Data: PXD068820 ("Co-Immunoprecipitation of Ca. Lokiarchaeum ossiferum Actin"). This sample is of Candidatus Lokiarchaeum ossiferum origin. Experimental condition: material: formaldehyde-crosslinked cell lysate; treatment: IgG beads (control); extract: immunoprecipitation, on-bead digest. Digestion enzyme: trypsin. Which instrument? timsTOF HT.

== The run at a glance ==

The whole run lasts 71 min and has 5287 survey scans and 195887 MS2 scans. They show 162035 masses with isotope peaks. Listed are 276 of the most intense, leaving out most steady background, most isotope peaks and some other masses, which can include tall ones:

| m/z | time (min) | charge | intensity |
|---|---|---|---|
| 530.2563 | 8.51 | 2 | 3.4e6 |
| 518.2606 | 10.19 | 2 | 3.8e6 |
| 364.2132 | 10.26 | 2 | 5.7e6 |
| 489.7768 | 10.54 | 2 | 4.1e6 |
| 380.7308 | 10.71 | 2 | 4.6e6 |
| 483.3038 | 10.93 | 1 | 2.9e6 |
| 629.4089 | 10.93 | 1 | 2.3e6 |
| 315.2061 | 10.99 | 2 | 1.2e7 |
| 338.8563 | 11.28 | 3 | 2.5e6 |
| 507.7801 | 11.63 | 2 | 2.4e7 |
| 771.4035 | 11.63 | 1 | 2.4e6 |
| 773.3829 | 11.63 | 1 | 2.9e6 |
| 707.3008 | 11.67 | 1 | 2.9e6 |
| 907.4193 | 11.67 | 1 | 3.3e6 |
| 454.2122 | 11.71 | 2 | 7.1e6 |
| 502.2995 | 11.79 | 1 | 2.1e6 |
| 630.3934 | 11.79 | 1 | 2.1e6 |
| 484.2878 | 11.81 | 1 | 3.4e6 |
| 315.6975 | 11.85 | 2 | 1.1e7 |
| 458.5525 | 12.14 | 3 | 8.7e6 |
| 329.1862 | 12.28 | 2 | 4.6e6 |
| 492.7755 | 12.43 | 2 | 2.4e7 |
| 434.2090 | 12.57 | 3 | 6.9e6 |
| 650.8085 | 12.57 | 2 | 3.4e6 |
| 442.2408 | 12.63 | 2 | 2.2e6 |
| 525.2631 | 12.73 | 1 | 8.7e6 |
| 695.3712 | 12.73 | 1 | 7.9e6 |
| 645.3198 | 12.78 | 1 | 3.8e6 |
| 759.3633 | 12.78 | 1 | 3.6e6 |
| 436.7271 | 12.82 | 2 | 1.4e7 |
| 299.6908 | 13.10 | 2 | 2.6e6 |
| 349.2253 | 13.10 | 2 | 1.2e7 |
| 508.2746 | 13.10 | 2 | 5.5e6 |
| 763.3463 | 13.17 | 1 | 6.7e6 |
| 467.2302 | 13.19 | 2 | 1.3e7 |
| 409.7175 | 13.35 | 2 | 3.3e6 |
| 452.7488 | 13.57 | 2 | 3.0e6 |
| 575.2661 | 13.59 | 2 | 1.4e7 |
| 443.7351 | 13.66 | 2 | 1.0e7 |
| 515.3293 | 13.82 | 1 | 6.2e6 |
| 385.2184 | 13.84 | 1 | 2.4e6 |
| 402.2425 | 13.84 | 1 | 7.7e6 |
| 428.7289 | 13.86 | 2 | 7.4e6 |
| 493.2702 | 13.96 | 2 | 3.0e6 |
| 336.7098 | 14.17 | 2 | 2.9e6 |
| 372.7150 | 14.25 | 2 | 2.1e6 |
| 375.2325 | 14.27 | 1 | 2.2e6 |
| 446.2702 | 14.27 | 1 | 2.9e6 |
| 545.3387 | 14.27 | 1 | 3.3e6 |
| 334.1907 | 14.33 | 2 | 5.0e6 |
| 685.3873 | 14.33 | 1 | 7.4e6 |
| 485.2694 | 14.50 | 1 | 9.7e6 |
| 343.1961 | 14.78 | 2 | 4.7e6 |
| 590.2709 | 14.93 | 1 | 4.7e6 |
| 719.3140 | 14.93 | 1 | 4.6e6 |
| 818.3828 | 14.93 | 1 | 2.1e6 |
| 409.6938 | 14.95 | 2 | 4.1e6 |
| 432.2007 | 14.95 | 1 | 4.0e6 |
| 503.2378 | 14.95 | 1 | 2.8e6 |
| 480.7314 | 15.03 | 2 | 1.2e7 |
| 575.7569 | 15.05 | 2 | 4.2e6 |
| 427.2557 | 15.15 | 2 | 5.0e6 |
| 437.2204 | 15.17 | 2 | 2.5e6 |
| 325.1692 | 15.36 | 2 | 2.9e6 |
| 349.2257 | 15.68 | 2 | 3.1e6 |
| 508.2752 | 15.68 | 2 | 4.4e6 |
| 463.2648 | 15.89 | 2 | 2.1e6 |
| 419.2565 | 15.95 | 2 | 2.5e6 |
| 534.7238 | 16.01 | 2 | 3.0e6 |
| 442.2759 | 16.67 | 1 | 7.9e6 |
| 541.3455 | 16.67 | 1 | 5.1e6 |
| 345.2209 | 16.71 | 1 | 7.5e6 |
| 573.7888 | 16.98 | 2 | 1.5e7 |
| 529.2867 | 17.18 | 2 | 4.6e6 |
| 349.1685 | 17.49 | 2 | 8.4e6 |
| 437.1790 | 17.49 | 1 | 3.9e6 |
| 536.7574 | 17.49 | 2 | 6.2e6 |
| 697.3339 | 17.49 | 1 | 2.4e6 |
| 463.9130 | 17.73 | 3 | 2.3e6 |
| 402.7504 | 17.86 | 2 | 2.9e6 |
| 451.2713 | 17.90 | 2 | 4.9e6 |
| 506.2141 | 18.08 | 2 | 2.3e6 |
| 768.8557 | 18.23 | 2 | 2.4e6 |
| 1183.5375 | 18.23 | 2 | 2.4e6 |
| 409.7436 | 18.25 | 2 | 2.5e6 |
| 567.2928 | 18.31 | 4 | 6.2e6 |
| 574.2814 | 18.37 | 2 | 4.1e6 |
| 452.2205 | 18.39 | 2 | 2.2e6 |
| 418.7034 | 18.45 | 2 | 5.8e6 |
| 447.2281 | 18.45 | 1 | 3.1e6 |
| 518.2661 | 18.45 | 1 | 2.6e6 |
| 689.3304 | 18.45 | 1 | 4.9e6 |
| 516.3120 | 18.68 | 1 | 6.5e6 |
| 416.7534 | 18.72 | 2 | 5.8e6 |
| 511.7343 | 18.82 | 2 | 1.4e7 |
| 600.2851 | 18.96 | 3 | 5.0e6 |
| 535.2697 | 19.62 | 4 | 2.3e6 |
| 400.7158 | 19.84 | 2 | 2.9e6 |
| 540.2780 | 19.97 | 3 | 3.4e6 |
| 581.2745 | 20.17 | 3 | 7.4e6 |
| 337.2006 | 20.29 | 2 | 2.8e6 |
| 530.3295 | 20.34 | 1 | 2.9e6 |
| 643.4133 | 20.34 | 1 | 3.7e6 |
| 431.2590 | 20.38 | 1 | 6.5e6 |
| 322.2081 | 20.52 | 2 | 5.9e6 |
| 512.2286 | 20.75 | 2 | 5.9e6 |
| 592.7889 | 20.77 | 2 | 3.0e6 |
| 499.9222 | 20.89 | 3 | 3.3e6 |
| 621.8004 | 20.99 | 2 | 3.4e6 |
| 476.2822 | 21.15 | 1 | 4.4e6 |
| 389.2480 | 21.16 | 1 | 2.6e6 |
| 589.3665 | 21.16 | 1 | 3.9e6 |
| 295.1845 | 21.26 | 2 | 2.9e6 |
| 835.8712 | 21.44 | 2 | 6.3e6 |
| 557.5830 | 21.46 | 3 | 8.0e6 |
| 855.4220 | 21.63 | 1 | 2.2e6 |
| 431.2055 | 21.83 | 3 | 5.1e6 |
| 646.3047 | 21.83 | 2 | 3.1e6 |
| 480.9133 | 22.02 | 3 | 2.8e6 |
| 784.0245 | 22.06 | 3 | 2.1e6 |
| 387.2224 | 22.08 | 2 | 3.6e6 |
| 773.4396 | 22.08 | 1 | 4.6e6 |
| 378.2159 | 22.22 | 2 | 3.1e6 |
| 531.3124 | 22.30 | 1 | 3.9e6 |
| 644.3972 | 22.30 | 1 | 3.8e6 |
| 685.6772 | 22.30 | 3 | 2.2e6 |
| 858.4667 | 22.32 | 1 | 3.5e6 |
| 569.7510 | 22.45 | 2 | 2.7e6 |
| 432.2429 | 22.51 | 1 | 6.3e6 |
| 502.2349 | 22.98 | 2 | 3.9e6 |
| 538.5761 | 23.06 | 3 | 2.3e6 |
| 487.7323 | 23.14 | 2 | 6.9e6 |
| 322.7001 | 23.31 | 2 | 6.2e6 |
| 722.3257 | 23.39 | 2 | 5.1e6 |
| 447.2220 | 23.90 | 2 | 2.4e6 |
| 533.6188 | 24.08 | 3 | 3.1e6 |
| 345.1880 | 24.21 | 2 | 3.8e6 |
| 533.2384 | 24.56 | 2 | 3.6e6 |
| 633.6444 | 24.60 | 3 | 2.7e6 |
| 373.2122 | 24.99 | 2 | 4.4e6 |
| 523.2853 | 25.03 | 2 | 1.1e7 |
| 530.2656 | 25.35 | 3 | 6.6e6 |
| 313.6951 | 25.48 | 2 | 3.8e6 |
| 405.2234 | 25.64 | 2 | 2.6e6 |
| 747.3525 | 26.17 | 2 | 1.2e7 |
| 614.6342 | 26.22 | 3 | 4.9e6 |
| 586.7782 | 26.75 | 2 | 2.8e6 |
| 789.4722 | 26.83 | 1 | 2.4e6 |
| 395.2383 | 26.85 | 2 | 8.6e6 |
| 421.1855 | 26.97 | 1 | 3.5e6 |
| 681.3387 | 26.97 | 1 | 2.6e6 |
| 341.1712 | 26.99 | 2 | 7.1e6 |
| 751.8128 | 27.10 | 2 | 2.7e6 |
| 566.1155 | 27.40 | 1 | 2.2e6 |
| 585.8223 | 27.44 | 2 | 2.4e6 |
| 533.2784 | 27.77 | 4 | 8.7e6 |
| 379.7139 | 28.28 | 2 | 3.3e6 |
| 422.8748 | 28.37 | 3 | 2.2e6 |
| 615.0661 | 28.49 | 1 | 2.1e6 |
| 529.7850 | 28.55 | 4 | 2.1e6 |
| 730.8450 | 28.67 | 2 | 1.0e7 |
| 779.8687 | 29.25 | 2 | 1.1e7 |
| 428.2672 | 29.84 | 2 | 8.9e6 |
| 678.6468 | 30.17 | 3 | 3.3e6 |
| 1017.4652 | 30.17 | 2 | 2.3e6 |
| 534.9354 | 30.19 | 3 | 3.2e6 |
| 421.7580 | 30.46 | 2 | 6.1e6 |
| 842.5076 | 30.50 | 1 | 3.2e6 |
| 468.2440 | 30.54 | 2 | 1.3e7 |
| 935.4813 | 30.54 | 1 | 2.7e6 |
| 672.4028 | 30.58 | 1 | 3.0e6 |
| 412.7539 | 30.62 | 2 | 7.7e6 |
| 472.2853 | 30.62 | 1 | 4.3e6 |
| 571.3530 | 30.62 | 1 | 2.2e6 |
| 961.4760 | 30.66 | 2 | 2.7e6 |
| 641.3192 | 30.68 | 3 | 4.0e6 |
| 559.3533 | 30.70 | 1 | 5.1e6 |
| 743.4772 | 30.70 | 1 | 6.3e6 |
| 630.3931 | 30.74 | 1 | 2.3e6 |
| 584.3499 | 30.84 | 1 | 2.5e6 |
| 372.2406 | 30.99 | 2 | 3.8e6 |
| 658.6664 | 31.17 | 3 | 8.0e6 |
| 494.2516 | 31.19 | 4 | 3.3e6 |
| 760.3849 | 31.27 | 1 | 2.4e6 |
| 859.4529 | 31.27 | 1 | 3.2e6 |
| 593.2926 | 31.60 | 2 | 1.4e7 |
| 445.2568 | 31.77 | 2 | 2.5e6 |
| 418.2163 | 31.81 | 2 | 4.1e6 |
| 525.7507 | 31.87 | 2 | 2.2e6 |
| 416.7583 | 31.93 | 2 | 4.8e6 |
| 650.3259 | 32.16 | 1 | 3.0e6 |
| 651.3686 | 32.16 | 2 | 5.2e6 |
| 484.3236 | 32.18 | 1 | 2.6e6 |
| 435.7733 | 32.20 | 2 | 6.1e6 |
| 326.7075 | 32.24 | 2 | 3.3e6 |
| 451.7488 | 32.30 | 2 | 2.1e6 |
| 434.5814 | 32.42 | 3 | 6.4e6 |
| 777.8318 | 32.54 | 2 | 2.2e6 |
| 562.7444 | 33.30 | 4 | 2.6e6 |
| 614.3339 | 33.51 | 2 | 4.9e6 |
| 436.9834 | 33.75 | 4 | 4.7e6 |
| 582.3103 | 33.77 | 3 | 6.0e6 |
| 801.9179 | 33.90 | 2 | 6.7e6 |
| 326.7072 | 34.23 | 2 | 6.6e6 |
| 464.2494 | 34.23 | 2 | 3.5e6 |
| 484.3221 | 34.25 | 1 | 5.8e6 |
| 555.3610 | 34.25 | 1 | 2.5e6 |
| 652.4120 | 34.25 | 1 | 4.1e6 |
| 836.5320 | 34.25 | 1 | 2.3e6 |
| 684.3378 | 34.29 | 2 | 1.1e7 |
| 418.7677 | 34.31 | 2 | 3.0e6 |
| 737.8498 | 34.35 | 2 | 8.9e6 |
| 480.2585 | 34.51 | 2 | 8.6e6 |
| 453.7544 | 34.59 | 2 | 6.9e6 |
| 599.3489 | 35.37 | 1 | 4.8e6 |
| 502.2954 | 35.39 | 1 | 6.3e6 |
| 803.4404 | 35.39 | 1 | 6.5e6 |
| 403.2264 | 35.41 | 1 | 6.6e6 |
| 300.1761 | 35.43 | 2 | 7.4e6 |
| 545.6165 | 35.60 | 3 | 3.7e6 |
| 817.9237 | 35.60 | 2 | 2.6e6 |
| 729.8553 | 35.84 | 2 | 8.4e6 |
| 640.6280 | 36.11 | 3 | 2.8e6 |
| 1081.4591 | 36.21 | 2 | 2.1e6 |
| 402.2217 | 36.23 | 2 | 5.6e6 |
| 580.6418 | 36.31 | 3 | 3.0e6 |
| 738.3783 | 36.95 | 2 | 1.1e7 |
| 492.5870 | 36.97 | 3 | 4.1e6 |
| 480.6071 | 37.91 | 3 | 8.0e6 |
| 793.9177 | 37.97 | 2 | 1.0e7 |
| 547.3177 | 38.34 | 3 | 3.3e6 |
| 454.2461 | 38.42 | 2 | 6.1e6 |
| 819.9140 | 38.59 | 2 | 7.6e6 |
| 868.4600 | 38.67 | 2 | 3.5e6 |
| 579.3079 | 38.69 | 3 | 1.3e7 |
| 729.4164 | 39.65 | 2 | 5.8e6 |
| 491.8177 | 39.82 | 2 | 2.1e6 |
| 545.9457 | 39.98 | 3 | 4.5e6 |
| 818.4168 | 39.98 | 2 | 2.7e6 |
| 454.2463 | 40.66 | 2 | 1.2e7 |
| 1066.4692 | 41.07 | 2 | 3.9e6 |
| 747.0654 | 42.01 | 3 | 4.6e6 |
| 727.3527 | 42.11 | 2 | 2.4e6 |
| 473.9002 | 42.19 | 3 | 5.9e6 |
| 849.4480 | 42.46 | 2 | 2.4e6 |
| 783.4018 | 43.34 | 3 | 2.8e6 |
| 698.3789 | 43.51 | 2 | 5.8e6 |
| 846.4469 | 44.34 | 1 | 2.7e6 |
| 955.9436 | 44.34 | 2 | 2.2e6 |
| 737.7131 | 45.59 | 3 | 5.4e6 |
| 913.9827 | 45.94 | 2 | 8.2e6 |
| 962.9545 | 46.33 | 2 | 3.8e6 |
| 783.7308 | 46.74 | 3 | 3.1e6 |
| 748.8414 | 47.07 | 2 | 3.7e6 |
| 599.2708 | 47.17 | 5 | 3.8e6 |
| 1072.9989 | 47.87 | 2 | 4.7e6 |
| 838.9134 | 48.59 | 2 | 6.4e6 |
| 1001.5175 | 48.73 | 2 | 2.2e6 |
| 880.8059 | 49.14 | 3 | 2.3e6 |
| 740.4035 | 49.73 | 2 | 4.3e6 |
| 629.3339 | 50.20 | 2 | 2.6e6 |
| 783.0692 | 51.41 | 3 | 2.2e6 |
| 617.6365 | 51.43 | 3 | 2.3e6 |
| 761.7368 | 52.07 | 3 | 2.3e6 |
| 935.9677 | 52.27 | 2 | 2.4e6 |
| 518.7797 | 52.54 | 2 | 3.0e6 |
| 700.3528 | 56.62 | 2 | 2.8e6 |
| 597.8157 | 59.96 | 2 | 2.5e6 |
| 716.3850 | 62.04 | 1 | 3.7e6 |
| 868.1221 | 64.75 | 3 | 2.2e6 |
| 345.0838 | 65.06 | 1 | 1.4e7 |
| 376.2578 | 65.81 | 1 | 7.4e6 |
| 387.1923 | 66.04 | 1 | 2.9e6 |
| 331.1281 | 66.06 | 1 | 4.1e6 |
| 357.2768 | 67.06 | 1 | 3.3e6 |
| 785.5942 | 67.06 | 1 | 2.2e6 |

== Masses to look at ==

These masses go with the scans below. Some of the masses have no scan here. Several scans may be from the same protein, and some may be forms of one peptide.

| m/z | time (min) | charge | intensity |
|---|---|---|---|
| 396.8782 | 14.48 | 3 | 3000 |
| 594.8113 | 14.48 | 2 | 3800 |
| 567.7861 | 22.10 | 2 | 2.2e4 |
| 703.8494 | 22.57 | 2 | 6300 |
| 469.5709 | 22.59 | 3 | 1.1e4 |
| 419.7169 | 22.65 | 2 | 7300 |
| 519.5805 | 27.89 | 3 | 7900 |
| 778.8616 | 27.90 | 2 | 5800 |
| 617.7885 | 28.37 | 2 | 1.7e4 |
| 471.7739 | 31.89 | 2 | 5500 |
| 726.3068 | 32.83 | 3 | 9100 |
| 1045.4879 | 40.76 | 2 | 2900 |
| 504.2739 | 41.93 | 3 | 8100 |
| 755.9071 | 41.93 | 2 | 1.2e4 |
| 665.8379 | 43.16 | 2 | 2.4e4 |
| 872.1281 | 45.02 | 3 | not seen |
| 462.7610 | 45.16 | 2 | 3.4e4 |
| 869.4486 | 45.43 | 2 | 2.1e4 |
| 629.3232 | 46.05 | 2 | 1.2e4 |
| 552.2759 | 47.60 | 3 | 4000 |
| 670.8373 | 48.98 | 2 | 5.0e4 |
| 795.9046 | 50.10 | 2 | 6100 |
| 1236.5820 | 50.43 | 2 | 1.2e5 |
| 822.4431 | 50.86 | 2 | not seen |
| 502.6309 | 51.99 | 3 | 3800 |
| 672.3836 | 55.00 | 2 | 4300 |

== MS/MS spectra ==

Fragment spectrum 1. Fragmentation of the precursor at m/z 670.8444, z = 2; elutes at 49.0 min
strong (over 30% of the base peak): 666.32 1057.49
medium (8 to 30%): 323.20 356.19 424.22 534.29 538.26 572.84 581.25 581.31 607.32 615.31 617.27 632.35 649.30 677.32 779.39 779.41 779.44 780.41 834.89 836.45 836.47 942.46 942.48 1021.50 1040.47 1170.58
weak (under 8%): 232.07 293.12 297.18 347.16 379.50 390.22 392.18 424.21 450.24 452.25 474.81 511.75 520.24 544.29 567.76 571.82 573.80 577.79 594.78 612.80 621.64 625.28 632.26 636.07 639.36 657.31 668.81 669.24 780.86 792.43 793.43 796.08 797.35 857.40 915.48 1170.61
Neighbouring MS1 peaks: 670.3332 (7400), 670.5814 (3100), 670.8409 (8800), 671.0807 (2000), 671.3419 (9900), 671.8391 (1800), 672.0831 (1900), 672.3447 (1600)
Ion assignments: 424.22 is y3 +YNK; 538.26 is y4 +N; 666.32 is y5 +Q; 779.41 is y6 +L; 942.46 is y7 +Y; 1057.49 is y8 +D; 1170.58 is y9 +I; 649.30 is y5-17; 1040.47 is y8-17; 520.24 is y8-18^2+; 392.18 is int IDY
Ranked matches:
* GLIDYLQNYNK, confident, 99%
Protein: GPN-loop GTPase (NEF87_001887, A0ABY6HQ24)

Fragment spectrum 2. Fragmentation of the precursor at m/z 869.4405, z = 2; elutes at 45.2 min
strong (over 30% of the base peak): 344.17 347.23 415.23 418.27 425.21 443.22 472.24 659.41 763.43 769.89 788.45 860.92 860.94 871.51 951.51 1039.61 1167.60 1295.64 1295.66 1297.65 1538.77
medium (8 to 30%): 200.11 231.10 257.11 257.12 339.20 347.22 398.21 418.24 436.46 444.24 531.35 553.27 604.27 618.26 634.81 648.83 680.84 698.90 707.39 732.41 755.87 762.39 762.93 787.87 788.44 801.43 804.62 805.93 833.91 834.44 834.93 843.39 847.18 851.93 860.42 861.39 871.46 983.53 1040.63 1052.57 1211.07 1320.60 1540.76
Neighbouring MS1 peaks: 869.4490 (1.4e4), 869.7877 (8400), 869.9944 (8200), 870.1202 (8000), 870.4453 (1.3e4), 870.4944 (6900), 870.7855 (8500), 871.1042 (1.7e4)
Ion assignments: 347.23 is y3 +SLK; 418.27 is y4 +A; 531.35 is y5 +L; 659.41 is y6 +Q; 788.45 is y7 +E; 951.51 is y8 +Y; 1052.57 is y9 +T; 1167.60 is y10 +D; 1295.66 is y11 +Q; 1538.77 is y14 +GSV; 769.89 is y14^2+; 833.91 is y15^2+ +Q; 257.12 is b3 +AQG; 443.22 is b5 +SV; 1320.60 is b12; 425.21 is b5-18; 553.27 is b6-18; 415.23 is a5; 860.42 is parent-18^2+; 860.92 is parent-17^2+
Ranked matches:
* AQGSVQDTYEQLASLK, confident, 99%
Protein: Chromosome partition protein Smc (NEF87_000731, A0ABY6HPH9)

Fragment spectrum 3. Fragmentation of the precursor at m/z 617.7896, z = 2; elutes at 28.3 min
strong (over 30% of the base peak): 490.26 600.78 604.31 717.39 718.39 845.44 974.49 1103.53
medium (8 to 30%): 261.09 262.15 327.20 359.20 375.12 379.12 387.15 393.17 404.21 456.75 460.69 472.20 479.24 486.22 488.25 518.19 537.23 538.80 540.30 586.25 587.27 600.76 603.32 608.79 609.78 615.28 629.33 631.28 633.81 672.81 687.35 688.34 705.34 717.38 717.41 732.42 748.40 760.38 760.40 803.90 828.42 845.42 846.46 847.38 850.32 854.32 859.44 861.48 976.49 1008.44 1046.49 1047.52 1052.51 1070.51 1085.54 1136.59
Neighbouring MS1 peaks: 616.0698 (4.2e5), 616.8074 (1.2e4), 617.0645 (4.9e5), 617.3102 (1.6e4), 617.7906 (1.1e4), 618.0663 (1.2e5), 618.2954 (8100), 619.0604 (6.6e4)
Ion assignments: 262.15 is y2 +SR; 490.26 is y4 +DI; 604.31 is y5 +N; 717.39 is y6 +L; 359.20 is y6^2+; 845.44 is y7 +Q; 974.49 is y8 +E; 1103.53 is y9 +E; 261.09 is b2 +ME; 518.19 is b4 +EQ; 631.28 is b5 +L; 587.27 is y5-17; 828.42 is y7-17; 479.24 is y8-17^2+; 1085.54 is y9-18; 608.79 is parent-18^2+; 387.15 is int EEQ
Ranked matches:
* MEEQLNDISR, confident, 99%
Protein: Chromosome partition protein Smc (NEF87_002809, A0ABY6HSN6)

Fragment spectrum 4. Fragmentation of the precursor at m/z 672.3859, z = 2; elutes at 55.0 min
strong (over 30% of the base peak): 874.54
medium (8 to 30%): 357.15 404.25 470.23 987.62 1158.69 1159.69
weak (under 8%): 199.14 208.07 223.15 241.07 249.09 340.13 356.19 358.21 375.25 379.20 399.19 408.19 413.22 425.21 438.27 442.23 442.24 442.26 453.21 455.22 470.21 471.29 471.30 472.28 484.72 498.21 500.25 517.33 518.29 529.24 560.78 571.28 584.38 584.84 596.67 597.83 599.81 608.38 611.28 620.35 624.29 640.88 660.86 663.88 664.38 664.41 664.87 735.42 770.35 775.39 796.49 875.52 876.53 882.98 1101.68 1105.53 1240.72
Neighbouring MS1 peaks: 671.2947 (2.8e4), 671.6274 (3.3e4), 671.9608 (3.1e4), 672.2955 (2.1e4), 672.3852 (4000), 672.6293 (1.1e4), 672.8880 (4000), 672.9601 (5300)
Ion assignments: 404.25 is y4; 517.33 is y5 +L; 664.41 is y6 +F; 874.54 is y8 +PI; 987.62 is y9 +I; 1101.68 is y10 +N; 1158.69 is y11 +G; 357.15 is b4; 470.23 is b5 +I; 340.13 is b4-17; 453.21 is b5-17; 442.24 is a5; 663.88 is parent-17^2+; 358.21 is int PIF; 438.27 is int NIPI; 471.30 is int IPIF; 584.38 is int PIFLI; 664.38 is parent-17^2+ M+1
Ranked matches:
* NAGNIPIFLIGSK, confident, 99%
Protein: GTP-binding protein (NEF87_001994, A0ABY6HT13)

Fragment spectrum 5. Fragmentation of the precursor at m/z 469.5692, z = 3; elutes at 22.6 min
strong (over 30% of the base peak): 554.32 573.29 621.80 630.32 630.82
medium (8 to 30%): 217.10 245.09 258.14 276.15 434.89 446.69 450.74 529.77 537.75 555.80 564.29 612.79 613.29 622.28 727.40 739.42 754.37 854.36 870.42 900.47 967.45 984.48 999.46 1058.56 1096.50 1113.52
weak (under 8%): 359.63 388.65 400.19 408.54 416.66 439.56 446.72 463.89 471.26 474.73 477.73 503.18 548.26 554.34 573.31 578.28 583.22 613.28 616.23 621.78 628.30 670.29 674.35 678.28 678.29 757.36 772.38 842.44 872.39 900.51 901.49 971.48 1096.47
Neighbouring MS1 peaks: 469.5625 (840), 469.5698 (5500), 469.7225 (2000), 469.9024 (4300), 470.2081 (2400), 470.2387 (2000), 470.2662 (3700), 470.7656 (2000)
Ion assignments: 276.15 is y2 +EK; 900.47 is y7; 450.74 is y7^2+; 1058.56 is y9 +GT; 529.77 is y9^2+; 573.29 is y10^2+ +S; 630.32 is y11^2+ +N; 258.14 is y2-18; 564.29 is y10-18^2+; 621.80 is y11-17^2+; 245.09 is b2-17; 872.39 is b8-17; 1113.52 is b10-18; 621.78 is b11-18^2+; 622.28 is b11-17^2+; 463.89 is parent-17^3+; 754.37 is int PREEIE; 630.82 is y11^2+ M+1
Ranked matches:
* FNSGTPREEIEK, fairly confident, 90%
Protein: Uncharacterized protein (NEF87_002620, A0ABY6HS47)

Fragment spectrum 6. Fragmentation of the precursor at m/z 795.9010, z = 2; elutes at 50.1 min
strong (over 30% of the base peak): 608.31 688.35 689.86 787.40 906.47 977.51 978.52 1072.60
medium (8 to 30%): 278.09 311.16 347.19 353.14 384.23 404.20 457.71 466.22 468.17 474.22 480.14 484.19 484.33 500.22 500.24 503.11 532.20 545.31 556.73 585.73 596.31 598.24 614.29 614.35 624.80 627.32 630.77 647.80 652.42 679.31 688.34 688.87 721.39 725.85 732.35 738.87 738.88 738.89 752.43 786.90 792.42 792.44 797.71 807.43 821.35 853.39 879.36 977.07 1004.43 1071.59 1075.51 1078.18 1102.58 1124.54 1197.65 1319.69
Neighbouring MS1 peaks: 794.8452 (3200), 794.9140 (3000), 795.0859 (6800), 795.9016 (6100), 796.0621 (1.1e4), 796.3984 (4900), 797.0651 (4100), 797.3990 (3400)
Ion assignments: 347.19 is y3 +EAK; 608.31 is y6 +GFG; 721.39 is y7 +L; 792.42 is y8 +A; 906.47 is y9 +N; 977.51 is y10 +A; 688.35 is y14^2+; 738.88 is y15^2+ +T; 614.29 is b6; 484.19 is b5-17; 853.39 is b9-17; 786.90 is parent-18^2+; 787.40 is parent-17^2+
Ranked matches:
* NTGPMIANALGFGEAK, confident, 99%
Protein: GPN-loop GTPase (NEF87_001887, A0ABY6HQ24)

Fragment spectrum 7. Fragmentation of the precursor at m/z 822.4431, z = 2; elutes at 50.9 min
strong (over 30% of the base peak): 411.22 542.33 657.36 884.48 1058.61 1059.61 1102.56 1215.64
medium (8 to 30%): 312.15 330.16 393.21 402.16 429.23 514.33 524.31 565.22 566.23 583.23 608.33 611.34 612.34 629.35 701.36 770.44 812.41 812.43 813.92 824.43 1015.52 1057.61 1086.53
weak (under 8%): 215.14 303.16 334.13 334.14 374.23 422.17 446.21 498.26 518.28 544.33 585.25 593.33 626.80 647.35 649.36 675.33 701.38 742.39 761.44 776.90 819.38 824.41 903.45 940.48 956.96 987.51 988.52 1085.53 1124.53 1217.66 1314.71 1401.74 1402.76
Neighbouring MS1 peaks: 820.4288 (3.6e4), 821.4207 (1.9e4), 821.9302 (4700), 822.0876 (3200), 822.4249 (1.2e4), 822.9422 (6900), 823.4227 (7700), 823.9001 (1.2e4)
Ion assignments: 374.23 is y3 +VQK; 657.36 is y6 +DPA; 770.44 is y7 +L; 884.48 is y8 +N; 1015.52 is y9 +M; 1215.64 is y11 +IS; 608.33 is y11^2+; 1314.71 is y12 +V; 1401.74 is y13 +S; 701.38 is y13^2+; 330.16 is b3 +EIS; 429.23 is b4 +V; 629.35 is b6 +IS; 987.51 is b9 +MNL; 1102.56 is b10 +D; 312.15 is b3-18; 411.22 is b4-18; 524.31 is b5-18; 611.34 is b6-18; 1085.53 is b10-17; 215.14 is a2; 813.92 is parent-17^2+; 446.21 is int ISMN
Ranked matches:
* EISVISMNLDPAVQK, confident, 99%
Protein: GPN-loop GTPase (NEF87_001887, A0ABY6HQ24)

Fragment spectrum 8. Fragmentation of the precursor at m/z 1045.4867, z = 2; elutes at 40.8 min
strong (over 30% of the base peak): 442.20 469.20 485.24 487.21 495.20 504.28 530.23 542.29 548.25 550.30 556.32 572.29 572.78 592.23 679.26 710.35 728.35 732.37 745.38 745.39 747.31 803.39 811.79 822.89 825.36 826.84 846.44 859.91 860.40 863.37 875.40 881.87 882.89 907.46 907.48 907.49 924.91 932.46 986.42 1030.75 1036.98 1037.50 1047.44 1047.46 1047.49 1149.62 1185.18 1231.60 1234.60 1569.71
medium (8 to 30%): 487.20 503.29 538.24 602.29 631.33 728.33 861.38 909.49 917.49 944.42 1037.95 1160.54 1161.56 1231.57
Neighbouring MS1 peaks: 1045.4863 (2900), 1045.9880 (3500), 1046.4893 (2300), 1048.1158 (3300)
Ion assignments: 503.29 is y4; 631.33 is y5 +Q; 745.39 is y6 +N; 846.44 is y7 +T; 917.49 is y8 +A; 1160.54 is y10 +NE; 1231.60 is y11 +A; 487.20 is b4; 728.35 is b6 +LQ; 469.20 is b4-18; 710.35 is b6-18; 1569.71 is b14-18; 1036.98 is parent-17^2+
Ranked matches:
* EIDELQMANEATNQNLEK, confident, 99%
Protein: Chromosome partition protein Smc (NEF87_000731, A0ABY6HPH9)

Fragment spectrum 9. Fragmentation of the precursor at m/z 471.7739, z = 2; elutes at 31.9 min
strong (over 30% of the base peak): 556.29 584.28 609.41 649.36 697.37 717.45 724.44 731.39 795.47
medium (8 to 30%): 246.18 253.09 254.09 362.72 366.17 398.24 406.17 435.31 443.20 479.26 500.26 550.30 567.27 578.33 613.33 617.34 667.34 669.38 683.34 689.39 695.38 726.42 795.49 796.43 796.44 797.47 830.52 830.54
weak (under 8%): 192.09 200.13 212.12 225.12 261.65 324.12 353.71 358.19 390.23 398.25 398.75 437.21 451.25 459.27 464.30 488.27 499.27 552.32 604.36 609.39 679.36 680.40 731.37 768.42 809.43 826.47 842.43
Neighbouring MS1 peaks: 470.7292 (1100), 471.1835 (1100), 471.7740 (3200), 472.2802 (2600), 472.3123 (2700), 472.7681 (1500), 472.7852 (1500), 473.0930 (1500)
Ion assignments: 246.18 is y2 +VK; 609.41 is y5 +HLL; 724.44 is y6 +D; 362.72 is y6^2+; 795.47 is y7 +A; 398.24 is y7^2+; 584.28 is b5; 697.37 is b6 +L; 796.43 is b7 +V; 353.71 is y6-18^2+; 679.36 is b6-18; 556.29 is a5; 366.17 is int DHL; 437.21 is int ADHL; 479.26 is int DHLL
Ranked matches:
* FADHLLVK, confident, 98%
Protein: Histidinol-phosphate aminotransferase (NEF87_004361, A0ABY6HZS0)

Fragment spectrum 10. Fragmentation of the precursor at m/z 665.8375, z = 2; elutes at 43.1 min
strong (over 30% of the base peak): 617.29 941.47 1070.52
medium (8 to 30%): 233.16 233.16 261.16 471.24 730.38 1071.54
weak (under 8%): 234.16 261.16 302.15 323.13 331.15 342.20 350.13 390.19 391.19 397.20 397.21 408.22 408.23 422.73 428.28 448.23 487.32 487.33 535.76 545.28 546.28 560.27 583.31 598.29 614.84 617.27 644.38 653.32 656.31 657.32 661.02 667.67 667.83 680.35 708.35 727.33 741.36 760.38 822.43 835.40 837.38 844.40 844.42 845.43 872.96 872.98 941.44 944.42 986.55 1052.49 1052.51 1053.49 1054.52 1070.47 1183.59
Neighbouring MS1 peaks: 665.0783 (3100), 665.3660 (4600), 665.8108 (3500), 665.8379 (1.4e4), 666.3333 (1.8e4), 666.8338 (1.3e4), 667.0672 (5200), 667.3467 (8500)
Ion assignments: 397.21 is y3 +YSK; 560.27 is y4 +Y; 617.29 is y5 +G; 730.38 is y6 +L; 844.42 is y7 +N; 941.47 is y8 +P; 471.24 is y8^2+; 1070.52 is y9 +E; 535.76 is y9^2+; 1183.59 is y10 +I; 261.16 is b2 +FI; 1052.51 is y9-18; 1053.49 is y9-17; 583.31 is y10-18^2+; 233.16 is a2; 657.32 is parent-17^2+
Ranked matches:
* FIEPNLGYYSK, confident, 99%
Protein: CR-type domain-containing protein (NEF87_000991, A0ABY6HMQ9)

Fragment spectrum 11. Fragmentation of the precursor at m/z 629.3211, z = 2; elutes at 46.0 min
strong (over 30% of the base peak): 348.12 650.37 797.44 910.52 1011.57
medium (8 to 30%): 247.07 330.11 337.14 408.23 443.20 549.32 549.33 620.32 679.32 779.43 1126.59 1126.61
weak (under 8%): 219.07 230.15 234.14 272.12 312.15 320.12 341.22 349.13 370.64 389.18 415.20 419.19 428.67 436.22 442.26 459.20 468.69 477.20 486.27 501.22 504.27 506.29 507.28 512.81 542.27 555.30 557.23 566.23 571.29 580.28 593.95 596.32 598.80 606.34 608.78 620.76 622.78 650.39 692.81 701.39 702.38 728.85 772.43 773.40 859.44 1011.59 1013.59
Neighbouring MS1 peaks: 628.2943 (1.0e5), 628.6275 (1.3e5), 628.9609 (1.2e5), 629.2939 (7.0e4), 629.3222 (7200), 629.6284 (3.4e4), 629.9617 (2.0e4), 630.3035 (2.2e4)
Ion assignments: 549.32 is y5; 650.37 is y6 +T; 797.44 is y7 +F; 910.52 is y8 +L; 1011.57 is y9 +T; 506.29 is y9^2+; 1126.61 is y10 +D; 247.07 is b2 +MD; 348.12 is b3 +T; 230.15 is y2-18; 779.43 is y7-18; 555.30 is y10-17^2+; 330.11 is b3-18; 443.20 is b4-18; 320.12 is a3; 620.32 is parent-18^2+
Ranked matches:
* MDTLFTSTLTK, confident, 99%
Protein: Chromosome partition protein Smc (NEF87_002809, A0ABY6HSN6)

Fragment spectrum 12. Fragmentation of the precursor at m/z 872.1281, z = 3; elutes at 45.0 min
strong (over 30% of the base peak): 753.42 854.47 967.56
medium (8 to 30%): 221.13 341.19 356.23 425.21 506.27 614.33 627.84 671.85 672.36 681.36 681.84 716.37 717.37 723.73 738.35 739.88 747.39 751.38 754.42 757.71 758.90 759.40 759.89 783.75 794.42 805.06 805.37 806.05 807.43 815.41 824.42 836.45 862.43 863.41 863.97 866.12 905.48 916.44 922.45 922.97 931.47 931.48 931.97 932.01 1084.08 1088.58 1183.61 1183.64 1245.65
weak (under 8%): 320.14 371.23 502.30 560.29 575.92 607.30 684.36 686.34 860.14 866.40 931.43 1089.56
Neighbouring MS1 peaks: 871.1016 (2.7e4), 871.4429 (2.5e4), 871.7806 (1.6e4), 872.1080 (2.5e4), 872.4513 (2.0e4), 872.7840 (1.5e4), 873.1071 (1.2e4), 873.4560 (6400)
Ion assignments: 753.42 is y7; 854.47 is y8 +T; 967.56 is y9 +L; 1183.64 is y11 +SE; 627.84 is y12^2+ +A; 807.43 is b7; 759.89 is b14^2+; 824.42 is b15^2+ +E; 931.48 is b17^2+ +LT; 836.45 is y8-18; 614.33 is b11-18^2+; 671.85 is b12-18^2+; 751.38 is b14-17^2+; 815.41 is b15-18^2+; 922.97 is b17-17^2+; 221.13 is a2; 866.12 is parent-18^3+
Ranked matches:
* TFTVTEKPEVIDASELTAAVTTYK, tentative, 40%

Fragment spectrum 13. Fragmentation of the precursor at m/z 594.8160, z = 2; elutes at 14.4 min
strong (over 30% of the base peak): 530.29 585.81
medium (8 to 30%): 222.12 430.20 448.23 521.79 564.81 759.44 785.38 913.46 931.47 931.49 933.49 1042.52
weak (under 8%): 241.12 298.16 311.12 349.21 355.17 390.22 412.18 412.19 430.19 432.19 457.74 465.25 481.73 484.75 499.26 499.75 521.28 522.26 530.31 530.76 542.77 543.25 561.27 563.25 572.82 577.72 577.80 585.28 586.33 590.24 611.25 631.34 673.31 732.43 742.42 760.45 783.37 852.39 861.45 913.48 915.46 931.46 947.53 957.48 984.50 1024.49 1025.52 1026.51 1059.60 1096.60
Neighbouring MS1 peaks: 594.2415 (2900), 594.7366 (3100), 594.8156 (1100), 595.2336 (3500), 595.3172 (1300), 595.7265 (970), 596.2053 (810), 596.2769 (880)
Ion assignments: 759.44 is y6; 931.49 is y8 +GD; 530.29 is y9^2+ +K; 430.19 is b4; 913.48 is b8; 1042.52 is b9 +E; 521.28 is y9-18^2+; 241.12 is b2-17; 412.18 is b4-18; 783.37 is b7-17; 448.23 is b8-18^2+; 585.81 is parent-18^2+
Ranked matches:
* EKGDVRDIEK, confident, 99%
Protein: CR-type domain-containing protein (NEF87_000991, A0ABY6HMQ9)

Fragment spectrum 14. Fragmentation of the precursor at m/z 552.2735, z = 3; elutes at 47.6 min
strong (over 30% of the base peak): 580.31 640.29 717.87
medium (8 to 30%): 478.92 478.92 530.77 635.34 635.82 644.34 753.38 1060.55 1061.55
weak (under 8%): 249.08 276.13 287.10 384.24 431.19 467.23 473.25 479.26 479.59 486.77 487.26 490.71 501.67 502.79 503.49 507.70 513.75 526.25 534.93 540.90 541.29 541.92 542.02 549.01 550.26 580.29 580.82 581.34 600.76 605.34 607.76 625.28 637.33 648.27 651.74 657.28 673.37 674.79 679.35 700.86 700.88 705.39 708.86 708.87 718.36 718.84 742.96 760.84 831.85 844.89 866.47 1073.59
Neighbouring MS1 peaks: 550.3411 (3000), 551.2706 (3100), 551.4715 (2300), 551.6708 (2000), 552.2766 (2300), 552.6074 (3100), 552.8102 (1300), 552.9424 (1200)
Ion assignments: 526.25 is y4; 640.29 is y6 +GG; 753.38 is y7 +L; 866.47 is y8 +L; 1060.55 is y10 +GH; 530.77 is y10^2+; 580.31 is y11^2+ +V; 644.34 is y12^2+ +Q; 717.87 is y13^2+ +F; 478.92 is y13^3+; 635.34 is y12-18^2+; 635.82 is y12-17^2+; 708.86 is y13-18^2+; 276.13 is int FQ; 1061.55 is y10 M+1
Ranked matches:
* GYFQVGHLLGGYTDK, confident, 99%
Protein: Proteasome subunit beta (psmB, A0ABY6HV70)

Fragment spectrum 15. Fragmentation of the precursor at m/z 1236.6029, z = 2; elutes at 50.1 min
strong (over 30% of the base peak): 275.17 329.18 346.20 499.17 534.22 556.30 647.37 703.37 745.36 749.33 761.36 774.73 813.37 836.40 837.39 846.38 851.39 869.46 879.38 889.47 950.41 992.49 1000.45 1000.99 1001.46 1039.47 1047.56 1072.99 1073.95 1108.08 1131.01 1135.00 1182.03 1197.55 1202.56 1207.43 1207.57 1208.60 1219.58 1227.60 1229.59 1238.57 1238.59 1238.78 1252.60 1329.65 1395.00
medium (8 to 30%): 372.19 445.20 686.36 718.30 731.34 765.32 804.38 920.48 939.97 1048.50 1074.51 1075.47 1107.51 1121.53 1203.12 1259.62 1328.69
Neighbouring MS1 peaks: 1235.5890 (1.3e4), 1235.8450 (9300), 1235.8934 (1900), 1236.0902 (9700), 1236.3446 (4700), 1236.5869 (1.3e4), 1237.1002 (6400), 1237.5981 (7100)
Ion assignments: none
Ranked matches: no reliable match

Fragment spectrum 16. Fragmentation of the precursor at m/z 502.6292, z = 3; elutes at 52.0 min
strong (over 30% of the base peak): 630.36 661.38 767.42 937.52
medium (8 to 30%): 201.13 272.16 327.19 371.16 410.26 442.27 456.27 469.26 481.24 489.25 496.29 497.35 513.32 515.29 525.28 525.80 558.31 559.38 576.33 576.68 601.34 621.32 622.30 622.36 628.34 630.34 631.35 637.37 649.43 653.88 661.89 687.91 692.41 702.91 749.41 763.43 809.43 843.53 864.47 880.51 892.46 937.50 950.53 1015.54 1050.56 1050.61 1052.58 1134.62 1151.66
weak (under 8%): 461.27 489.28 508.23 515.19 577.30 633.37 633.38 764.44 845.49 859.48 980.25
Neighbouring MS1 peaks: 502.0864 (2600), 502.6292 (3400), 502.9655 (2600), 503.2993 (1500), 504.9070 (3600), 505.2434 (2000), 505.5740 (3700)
Ion assignments: 630.36 is y5; 767.42 is y6 +H; 880.51 is y7 +I; 937.52 is y8 +G; 469.26 is y8^2+; 1050.61 is y9 +L; 525.80 is y9^2+; 1151.66 is y10 +T; 576.33 is y10^2+; 661.38 is y12^2+ +GI; 515.29 is y4-18; 749.41 is y6-18; 1134.62 is y10-17; 687.91 is y13-18^2+; 272.16 is int GIT; 508.23 is int HPSW
Ranked matches:
* IAGITLGIHPSWIK, confident, 99%
Protein: Histidinol-phosphate aminotransferase (NEF87_004361, A0ABY6HZS0)

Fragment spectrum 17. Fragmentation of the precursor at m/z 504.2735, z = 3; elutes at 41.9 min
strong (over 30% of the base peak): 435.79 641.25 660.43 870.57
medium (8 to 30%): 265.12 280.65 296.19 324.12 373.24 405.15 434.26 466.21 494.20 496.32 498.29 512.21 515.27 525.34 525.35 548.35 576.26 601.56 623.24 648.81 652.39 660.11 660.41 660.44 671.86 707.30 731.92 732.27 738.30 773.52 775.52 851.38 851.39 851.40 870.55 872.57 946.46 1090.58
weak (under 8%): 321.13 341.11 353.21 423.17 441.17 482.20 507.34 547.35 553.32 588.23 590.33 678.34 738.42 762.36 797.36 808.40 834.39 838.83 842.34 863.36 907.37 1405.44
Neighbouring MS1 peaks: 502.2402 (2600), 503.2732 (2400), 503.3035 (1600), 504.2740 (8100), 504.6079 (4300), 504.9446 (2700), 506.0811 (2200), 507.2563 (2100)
Ion assignments: 434.26 is y4; 547.35 is y5 +L; 660.43 is y6 +L; 773.52 is y7 +I; 870.57 is y8 +P; 435.79 is y8^2+; 441.17 is b4; 512.21 is b5 +A; 641.25 is b6 +E; 321.13 is b6^2+; 738.30 is b7 +P; 851.39 is b8 +I; 423.17 is b4-18; 494.20 is b5-18; 623.24 is b6-18; 946.46 is b9-18
Ranked matches:
* HESSAEPILLSSIK, confident, 99%
Protein: CR-type domain-containing protein (NEF87_000991, A0ABY6HMQ9)

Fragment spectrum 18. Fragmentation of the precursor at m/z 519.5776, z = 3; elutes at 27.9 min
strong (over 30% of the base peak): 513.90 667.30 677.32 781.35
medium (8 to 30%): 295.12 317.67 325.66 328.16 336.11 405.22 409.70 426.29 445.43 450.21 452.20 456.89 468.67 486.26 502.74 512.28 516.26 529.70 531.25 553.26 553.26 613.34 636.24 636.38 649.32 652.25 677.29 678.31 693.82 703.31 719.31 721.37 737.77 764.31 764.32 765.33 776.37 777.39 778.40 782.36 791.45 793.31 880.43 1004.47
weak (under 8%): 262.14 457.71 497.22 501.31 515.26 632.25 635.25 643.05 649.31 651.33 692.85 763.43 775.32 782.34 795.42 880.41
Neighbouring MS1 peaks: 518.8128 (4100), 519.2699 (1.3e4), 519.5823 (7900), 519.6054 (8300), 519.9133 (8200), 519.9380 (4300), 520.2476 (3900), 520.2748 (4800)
Ion assignments: 262.14 is y2 +DK; 553.26 is y4 +YQ; 667.30 is y5 +N; 781.35 is y6 +N; 880.41 is y7 +V; 677.32 is b5; 1004.47 is b8 +VNN; 502.74 is b8^2+; 764.32 is y6-17; 649.32 is a5; 513.90 is parent-17^3+; 328.16 is int VNN
Ranked matches:
* NRGWYVNNYQDK, fairly confident, 90%
Protein: Chromosome partition protein Smc (NEF87_002809, A0ABY6HSN6)

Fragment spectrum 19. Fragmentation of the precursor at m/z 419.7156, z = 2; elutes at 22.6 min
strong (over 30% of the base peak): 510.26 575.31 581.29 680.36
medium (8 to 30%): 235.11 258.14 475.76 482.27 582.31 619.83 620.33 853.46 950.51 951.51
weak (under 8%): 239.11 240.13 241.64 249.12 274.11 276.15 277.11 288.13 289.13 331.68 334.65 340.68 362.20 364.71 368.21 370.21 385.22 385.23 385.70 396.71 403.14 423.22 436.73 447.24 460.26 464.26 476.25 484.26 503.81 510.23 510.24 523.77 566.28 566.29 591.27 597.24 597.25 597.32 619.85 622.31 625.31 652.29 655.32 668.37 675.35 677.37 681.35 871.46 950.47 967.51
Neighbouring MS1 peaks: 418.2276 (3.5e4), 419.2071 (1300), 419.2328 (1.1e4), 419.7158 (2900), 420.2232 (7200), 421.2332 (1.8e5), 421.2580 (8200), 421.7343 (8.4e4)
Ion assignments: 276.15 is y2 +EK; 423.22 is y3 +F; 510.26 is y4 +S; 581.29 is y5 +A; 680.36 is y6 +V; 340.68 is y6^2+; 258.14 is b3 +GTV; 331.68 is y6-18^2+; 240.13 is b3-18
Ranked matches:
* GTVASFEK, leaning, 65%
Protein: Histidinol-phosphate aminotransferase (NEF87_004361, A0ABY6HZS0), if the peptide is right

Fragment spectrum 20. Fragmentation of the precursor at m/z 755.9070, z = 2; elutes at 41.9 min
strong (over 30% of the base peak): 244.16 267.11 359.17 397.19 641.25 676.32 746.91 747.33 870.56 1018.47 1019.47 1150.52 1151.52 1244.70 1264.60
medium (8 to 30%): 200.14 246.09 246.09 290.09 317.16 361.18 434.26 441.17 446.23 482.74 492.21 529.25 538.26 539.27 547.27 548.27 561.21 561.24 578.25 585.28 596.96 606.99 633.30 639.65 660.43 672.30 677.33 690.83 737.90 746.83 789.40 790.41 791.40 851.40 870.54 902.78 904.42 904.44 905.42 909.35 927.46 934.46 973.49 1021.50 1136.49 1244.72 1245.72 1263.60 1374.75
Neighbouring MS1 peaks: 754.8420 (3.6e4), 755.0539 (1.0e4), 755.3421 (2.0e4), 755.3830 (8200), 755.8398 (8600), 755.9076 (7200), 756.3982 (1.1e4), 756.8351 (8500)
Same neutral mass as scan 17, in a different charge state and at about the same time. The peaks in common include that scan's b4, b6, b8, y4, y6 and y8.
Ion assignments: 434.26 is y4; 660.43 is y6 +LL; 870.56 is y8 +PI; 1244.70 is y12; 267.11 is b2 +HE; 441.17 is b4 +SS; 641.25 is b6 +AE; 851.40 is b8 +PI; 482.74 is b9^2+ +L; 539.27 is b10^2+ +L; 746.91 is parent-18^2+
Ranked matches:
* HESSAEPILLSSIK, fairly confident, 90%
Protein: CR-type domain-containing protein (NEF87_000991, A0ABY6HMQ9)
Looks chimeric with: MNLMNDIETSDPK/2 at m/z 754.34, with 244.16 is y2; 246.09 is b2; 359.17 is b3; 446.23 is y4; 547.27 is y5; 676.32 is y6; 789.40 is y7; 904.42 is y8; 1018.47 is y9

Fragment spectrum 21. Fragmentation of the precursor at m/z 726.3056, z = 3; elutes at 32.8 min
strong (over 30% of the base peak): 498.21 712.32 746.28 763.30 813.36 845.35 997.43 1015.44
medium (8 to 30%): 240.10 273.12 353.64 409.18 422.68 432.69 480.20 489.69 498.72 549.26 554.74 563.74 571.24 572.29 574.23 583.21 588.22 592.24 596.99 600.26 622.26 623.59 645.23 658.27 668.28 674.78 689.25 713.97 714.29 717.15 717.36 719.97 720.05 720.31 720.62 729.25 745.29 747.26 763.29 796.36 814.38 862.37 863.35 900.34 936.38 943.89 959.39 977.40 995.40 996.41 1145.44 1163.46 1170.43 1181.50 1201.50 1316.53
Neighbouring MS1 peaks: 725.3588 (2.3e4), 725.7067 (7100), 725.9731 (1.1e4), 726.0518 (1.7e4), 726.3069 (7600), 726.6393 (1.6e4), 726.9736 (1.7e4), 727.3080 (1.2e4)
Ion assignments: none
Ranked matches: unidentified

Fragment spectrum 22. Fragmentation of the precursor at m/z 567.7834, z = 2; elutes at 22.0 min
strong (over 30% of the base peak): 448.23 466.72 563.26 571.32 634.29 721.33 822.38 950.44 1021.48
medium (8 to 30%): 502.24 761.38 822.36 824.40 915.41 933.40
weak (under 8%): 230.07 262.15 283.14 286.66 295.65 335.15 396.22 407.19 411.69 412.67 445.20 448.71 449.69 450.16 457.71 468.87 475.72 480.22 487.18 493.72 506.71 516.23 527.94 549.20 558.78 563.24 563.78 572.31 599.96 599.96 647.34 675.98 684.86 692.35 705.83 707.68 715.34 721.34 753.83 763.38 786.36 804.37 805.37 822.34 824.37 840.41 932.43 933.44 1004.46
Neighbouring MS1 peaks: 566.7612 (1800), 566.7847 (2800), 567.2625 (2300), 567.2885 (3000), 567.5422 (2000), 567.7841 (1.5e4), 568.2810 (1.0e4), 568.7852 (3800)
Ion assignments: 335.15 is y2 +C(cam)R; 448.23 is y3 +L; 563.26 is y4 +D; 634.29 is y5 +A; 721.33 is y6 +S; 822.38 is y7 +T; 411.69 is y7^2+; 950.44 is y8 +Q; 475.72 is y8^2+; 1021.48 is y9 +A; 572.31 is b6; 804.37 is y7-18; 932.43 is y8-18; 933.40 is y8-17; 466.72 is y8-18^2+; 1004.46 is y9-17; 502.24 is y9-18^2+; 396.22 is b4-18; 558.78 is parent-18^2+; 933.44 is y8-18 M+1
Ranked matches:
* IAQTSADLC(cam)R, confident, 99%
Protein: 50S ribosomal protein L38e (NEF87_004025, A0ABY6HW31)

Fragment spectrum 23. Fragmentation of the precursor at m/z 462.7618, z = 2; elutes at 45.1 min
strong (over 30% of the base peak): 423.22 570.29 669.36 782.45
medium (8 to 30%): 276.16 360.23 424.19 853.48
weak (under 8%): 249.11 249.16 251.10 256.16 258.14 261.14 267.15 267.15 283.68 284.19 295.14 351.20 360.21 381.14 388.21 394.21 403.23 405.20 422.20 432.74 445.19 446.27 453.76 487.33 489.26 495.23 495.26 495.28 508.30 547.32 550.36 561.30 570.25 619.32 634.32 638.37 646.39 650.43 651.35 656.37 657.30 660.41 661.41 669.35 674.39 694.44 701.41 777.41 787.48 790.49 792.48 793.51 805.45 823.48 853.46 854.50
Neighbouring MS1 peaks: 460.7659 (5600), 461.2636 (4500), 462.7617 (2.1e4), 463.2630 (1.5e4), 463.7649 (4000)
Ion assignments: 276.16 is y2 +EK; 423.22 is y3 +F; 570.29 is y4 +F; 669.36 is y5 +V; 782.45 is y6 +I; 853.48 is y7 +A; 258.14 is y2-18; 651.35 is y5-18; 453.76 is parent-18^2+; 360.23 is int IVF; 394.21 is int VFF; 424.19 is int FFE
Ranked matches:
* AAIVFFEK, confident, 99%
Protein: CR-type domain-containing protein (NEF87_000991, A0ABY6HMQ9)

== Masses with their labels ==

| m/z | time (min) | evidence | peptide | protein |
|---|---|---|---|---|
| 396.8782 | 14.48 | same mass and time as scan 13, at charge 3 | EKGDVRDIEK | CR-type domain-containing protein (A0ABY6HMQ9) |
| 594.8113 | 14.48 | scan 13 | EKGDVRDIEK | CR-type domain-containing protein (A0ABY6HMQ9) |
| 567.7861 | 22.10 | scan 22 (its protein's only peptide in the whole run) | IAQTSADLC(cam)R | 50S ribosomal protein L38e (A0ABY6HW31) (rests on one peptide) |
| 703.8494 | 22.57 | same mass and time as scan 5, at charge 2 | FNSGTPREEIEK | Uncharacterized protein (A0ABY6HS47) |
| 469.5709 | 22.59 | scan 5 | FNSGTPREEIEK | Uncharacterized protein (A0ABY6HS47) |
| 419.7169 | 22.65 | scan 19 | GTVASFEK (uncertain) | Histidinol-phosphate aminotransferase (A0ABY6HZS0), if the peptide is right |
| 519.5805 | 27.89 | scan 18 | NRGWYVNNYQDK | Chromosome partition protein Smc (A0ABY6HSN6) |
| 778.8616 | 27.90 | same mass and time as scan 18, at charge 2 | NRGWYVNNYQDK | Chromosome partition protein Smc (A0ABY6HSN6) |
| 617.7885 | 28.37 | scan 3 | MEEQLNDISR | Chromosome partition protein Smc (A0ABY6HSN6) |
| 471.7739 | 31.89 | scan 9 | FADHLLVK | Histidinol-phosphate aminotransferase (A0ABY6HZS0) |
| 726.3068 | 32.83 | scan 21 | unknown | - |
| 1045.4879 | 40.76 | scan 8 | EIDELQMANEATNQNLEK | Chromosome partition protein Smc (A0ABY6HPH9) |
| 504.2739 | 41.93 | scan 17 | HESSAEPILLSSIK | CR-type domain-containing protein (A0ABY6HMQ9) |
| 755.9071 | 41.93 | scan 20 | HESSAEPILLSSIK | CR-type domain-containing protein (A0ABY6HMQ9) |
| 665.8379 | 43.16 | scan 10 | FIEPNLGYYSK | CR-type domain-containing protein (A0ABY6HMQ9) |
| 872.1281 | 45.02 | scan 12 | TFTVTEKPEVIDASELTAAVTTYK (only a guess) | - |
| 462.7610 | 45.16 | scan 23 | AAIVFFEK | CR-type domain-containing protein (A0ABY6HMQ9) |
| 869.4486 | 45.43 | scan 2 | AQGSVQDTYEQLASLK | Chromosome partition protein Smc (A0ABY6HPH9) |
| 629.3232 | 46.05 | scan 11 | MDTLFTSTLTK | Chromosome partition protein Smc (A0ABY6HSN6) |
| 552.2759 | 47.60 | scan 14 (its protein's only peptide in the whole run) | GYFQVGHLLGGYTDK | psmB (rests on one peptide) |
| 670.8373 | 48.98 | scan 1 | GLIDYLQNYNK | GPN-loop GTPase (A0ABY6HQ24) |
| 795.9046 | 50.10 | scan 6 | NTGPMIANALGFGEAK | GPN-loop GTPase (A0ABY6HQ24) |
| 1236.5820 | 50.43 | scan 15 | unknown | - |
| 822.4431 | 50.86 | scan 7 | EISVISMNLDPAVQK | GPN-loop GTPase (A0ABY6HQ24) |
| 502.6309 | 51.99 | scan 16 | IAGITLGIHPSWIK | Histidinol-phosphate aminotransferase (A0ABY6HZS0) |
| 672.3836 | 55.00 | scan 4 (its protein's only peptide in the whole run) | NAGNIPIFLIGSK | GTP-binding protein (A0ABY6HT13) (rests on one peptide) |

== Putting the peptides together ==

- Scans 1, 6 and 7: 3 peptides of GPN-loop GTPase (NEF87_001887, A0ABY6HQ24). These scans cover residues 20-45 and 117-132 of its 259 residues.
- Scans 2 and 8: 2 peptides of Chromosome partition protein Smc (NEF87_000731, A0ABY6HPH9). These scans cover residues 141-158 and 210-225 of its 452 residues.
- Scans 3, 11 and 18: 3 peptides of Chromosome partition protein Smc (NEF87_002809, A0ABY6HSN6). These scans cover residues 1-10, 15-25 and 215-226 of its 276 residues.
- Scans 9 and 16: 2 peptides of Histidinol-phosphate aminotransferase (NEF87_004361, A0ABY6HZS0). These scans cover residues 292-305 and 404-411 of its 456 residues. Scan 19 may belong here too.
- Scans 10, 13, 17, 20 and 23: 4 peptides of CR-type domain-containing protein (NEF87_000991, A0ABY6HMQ9). These scans cover residues 56-63, 77-86, 235-248 and 283-293 of its 356 residues.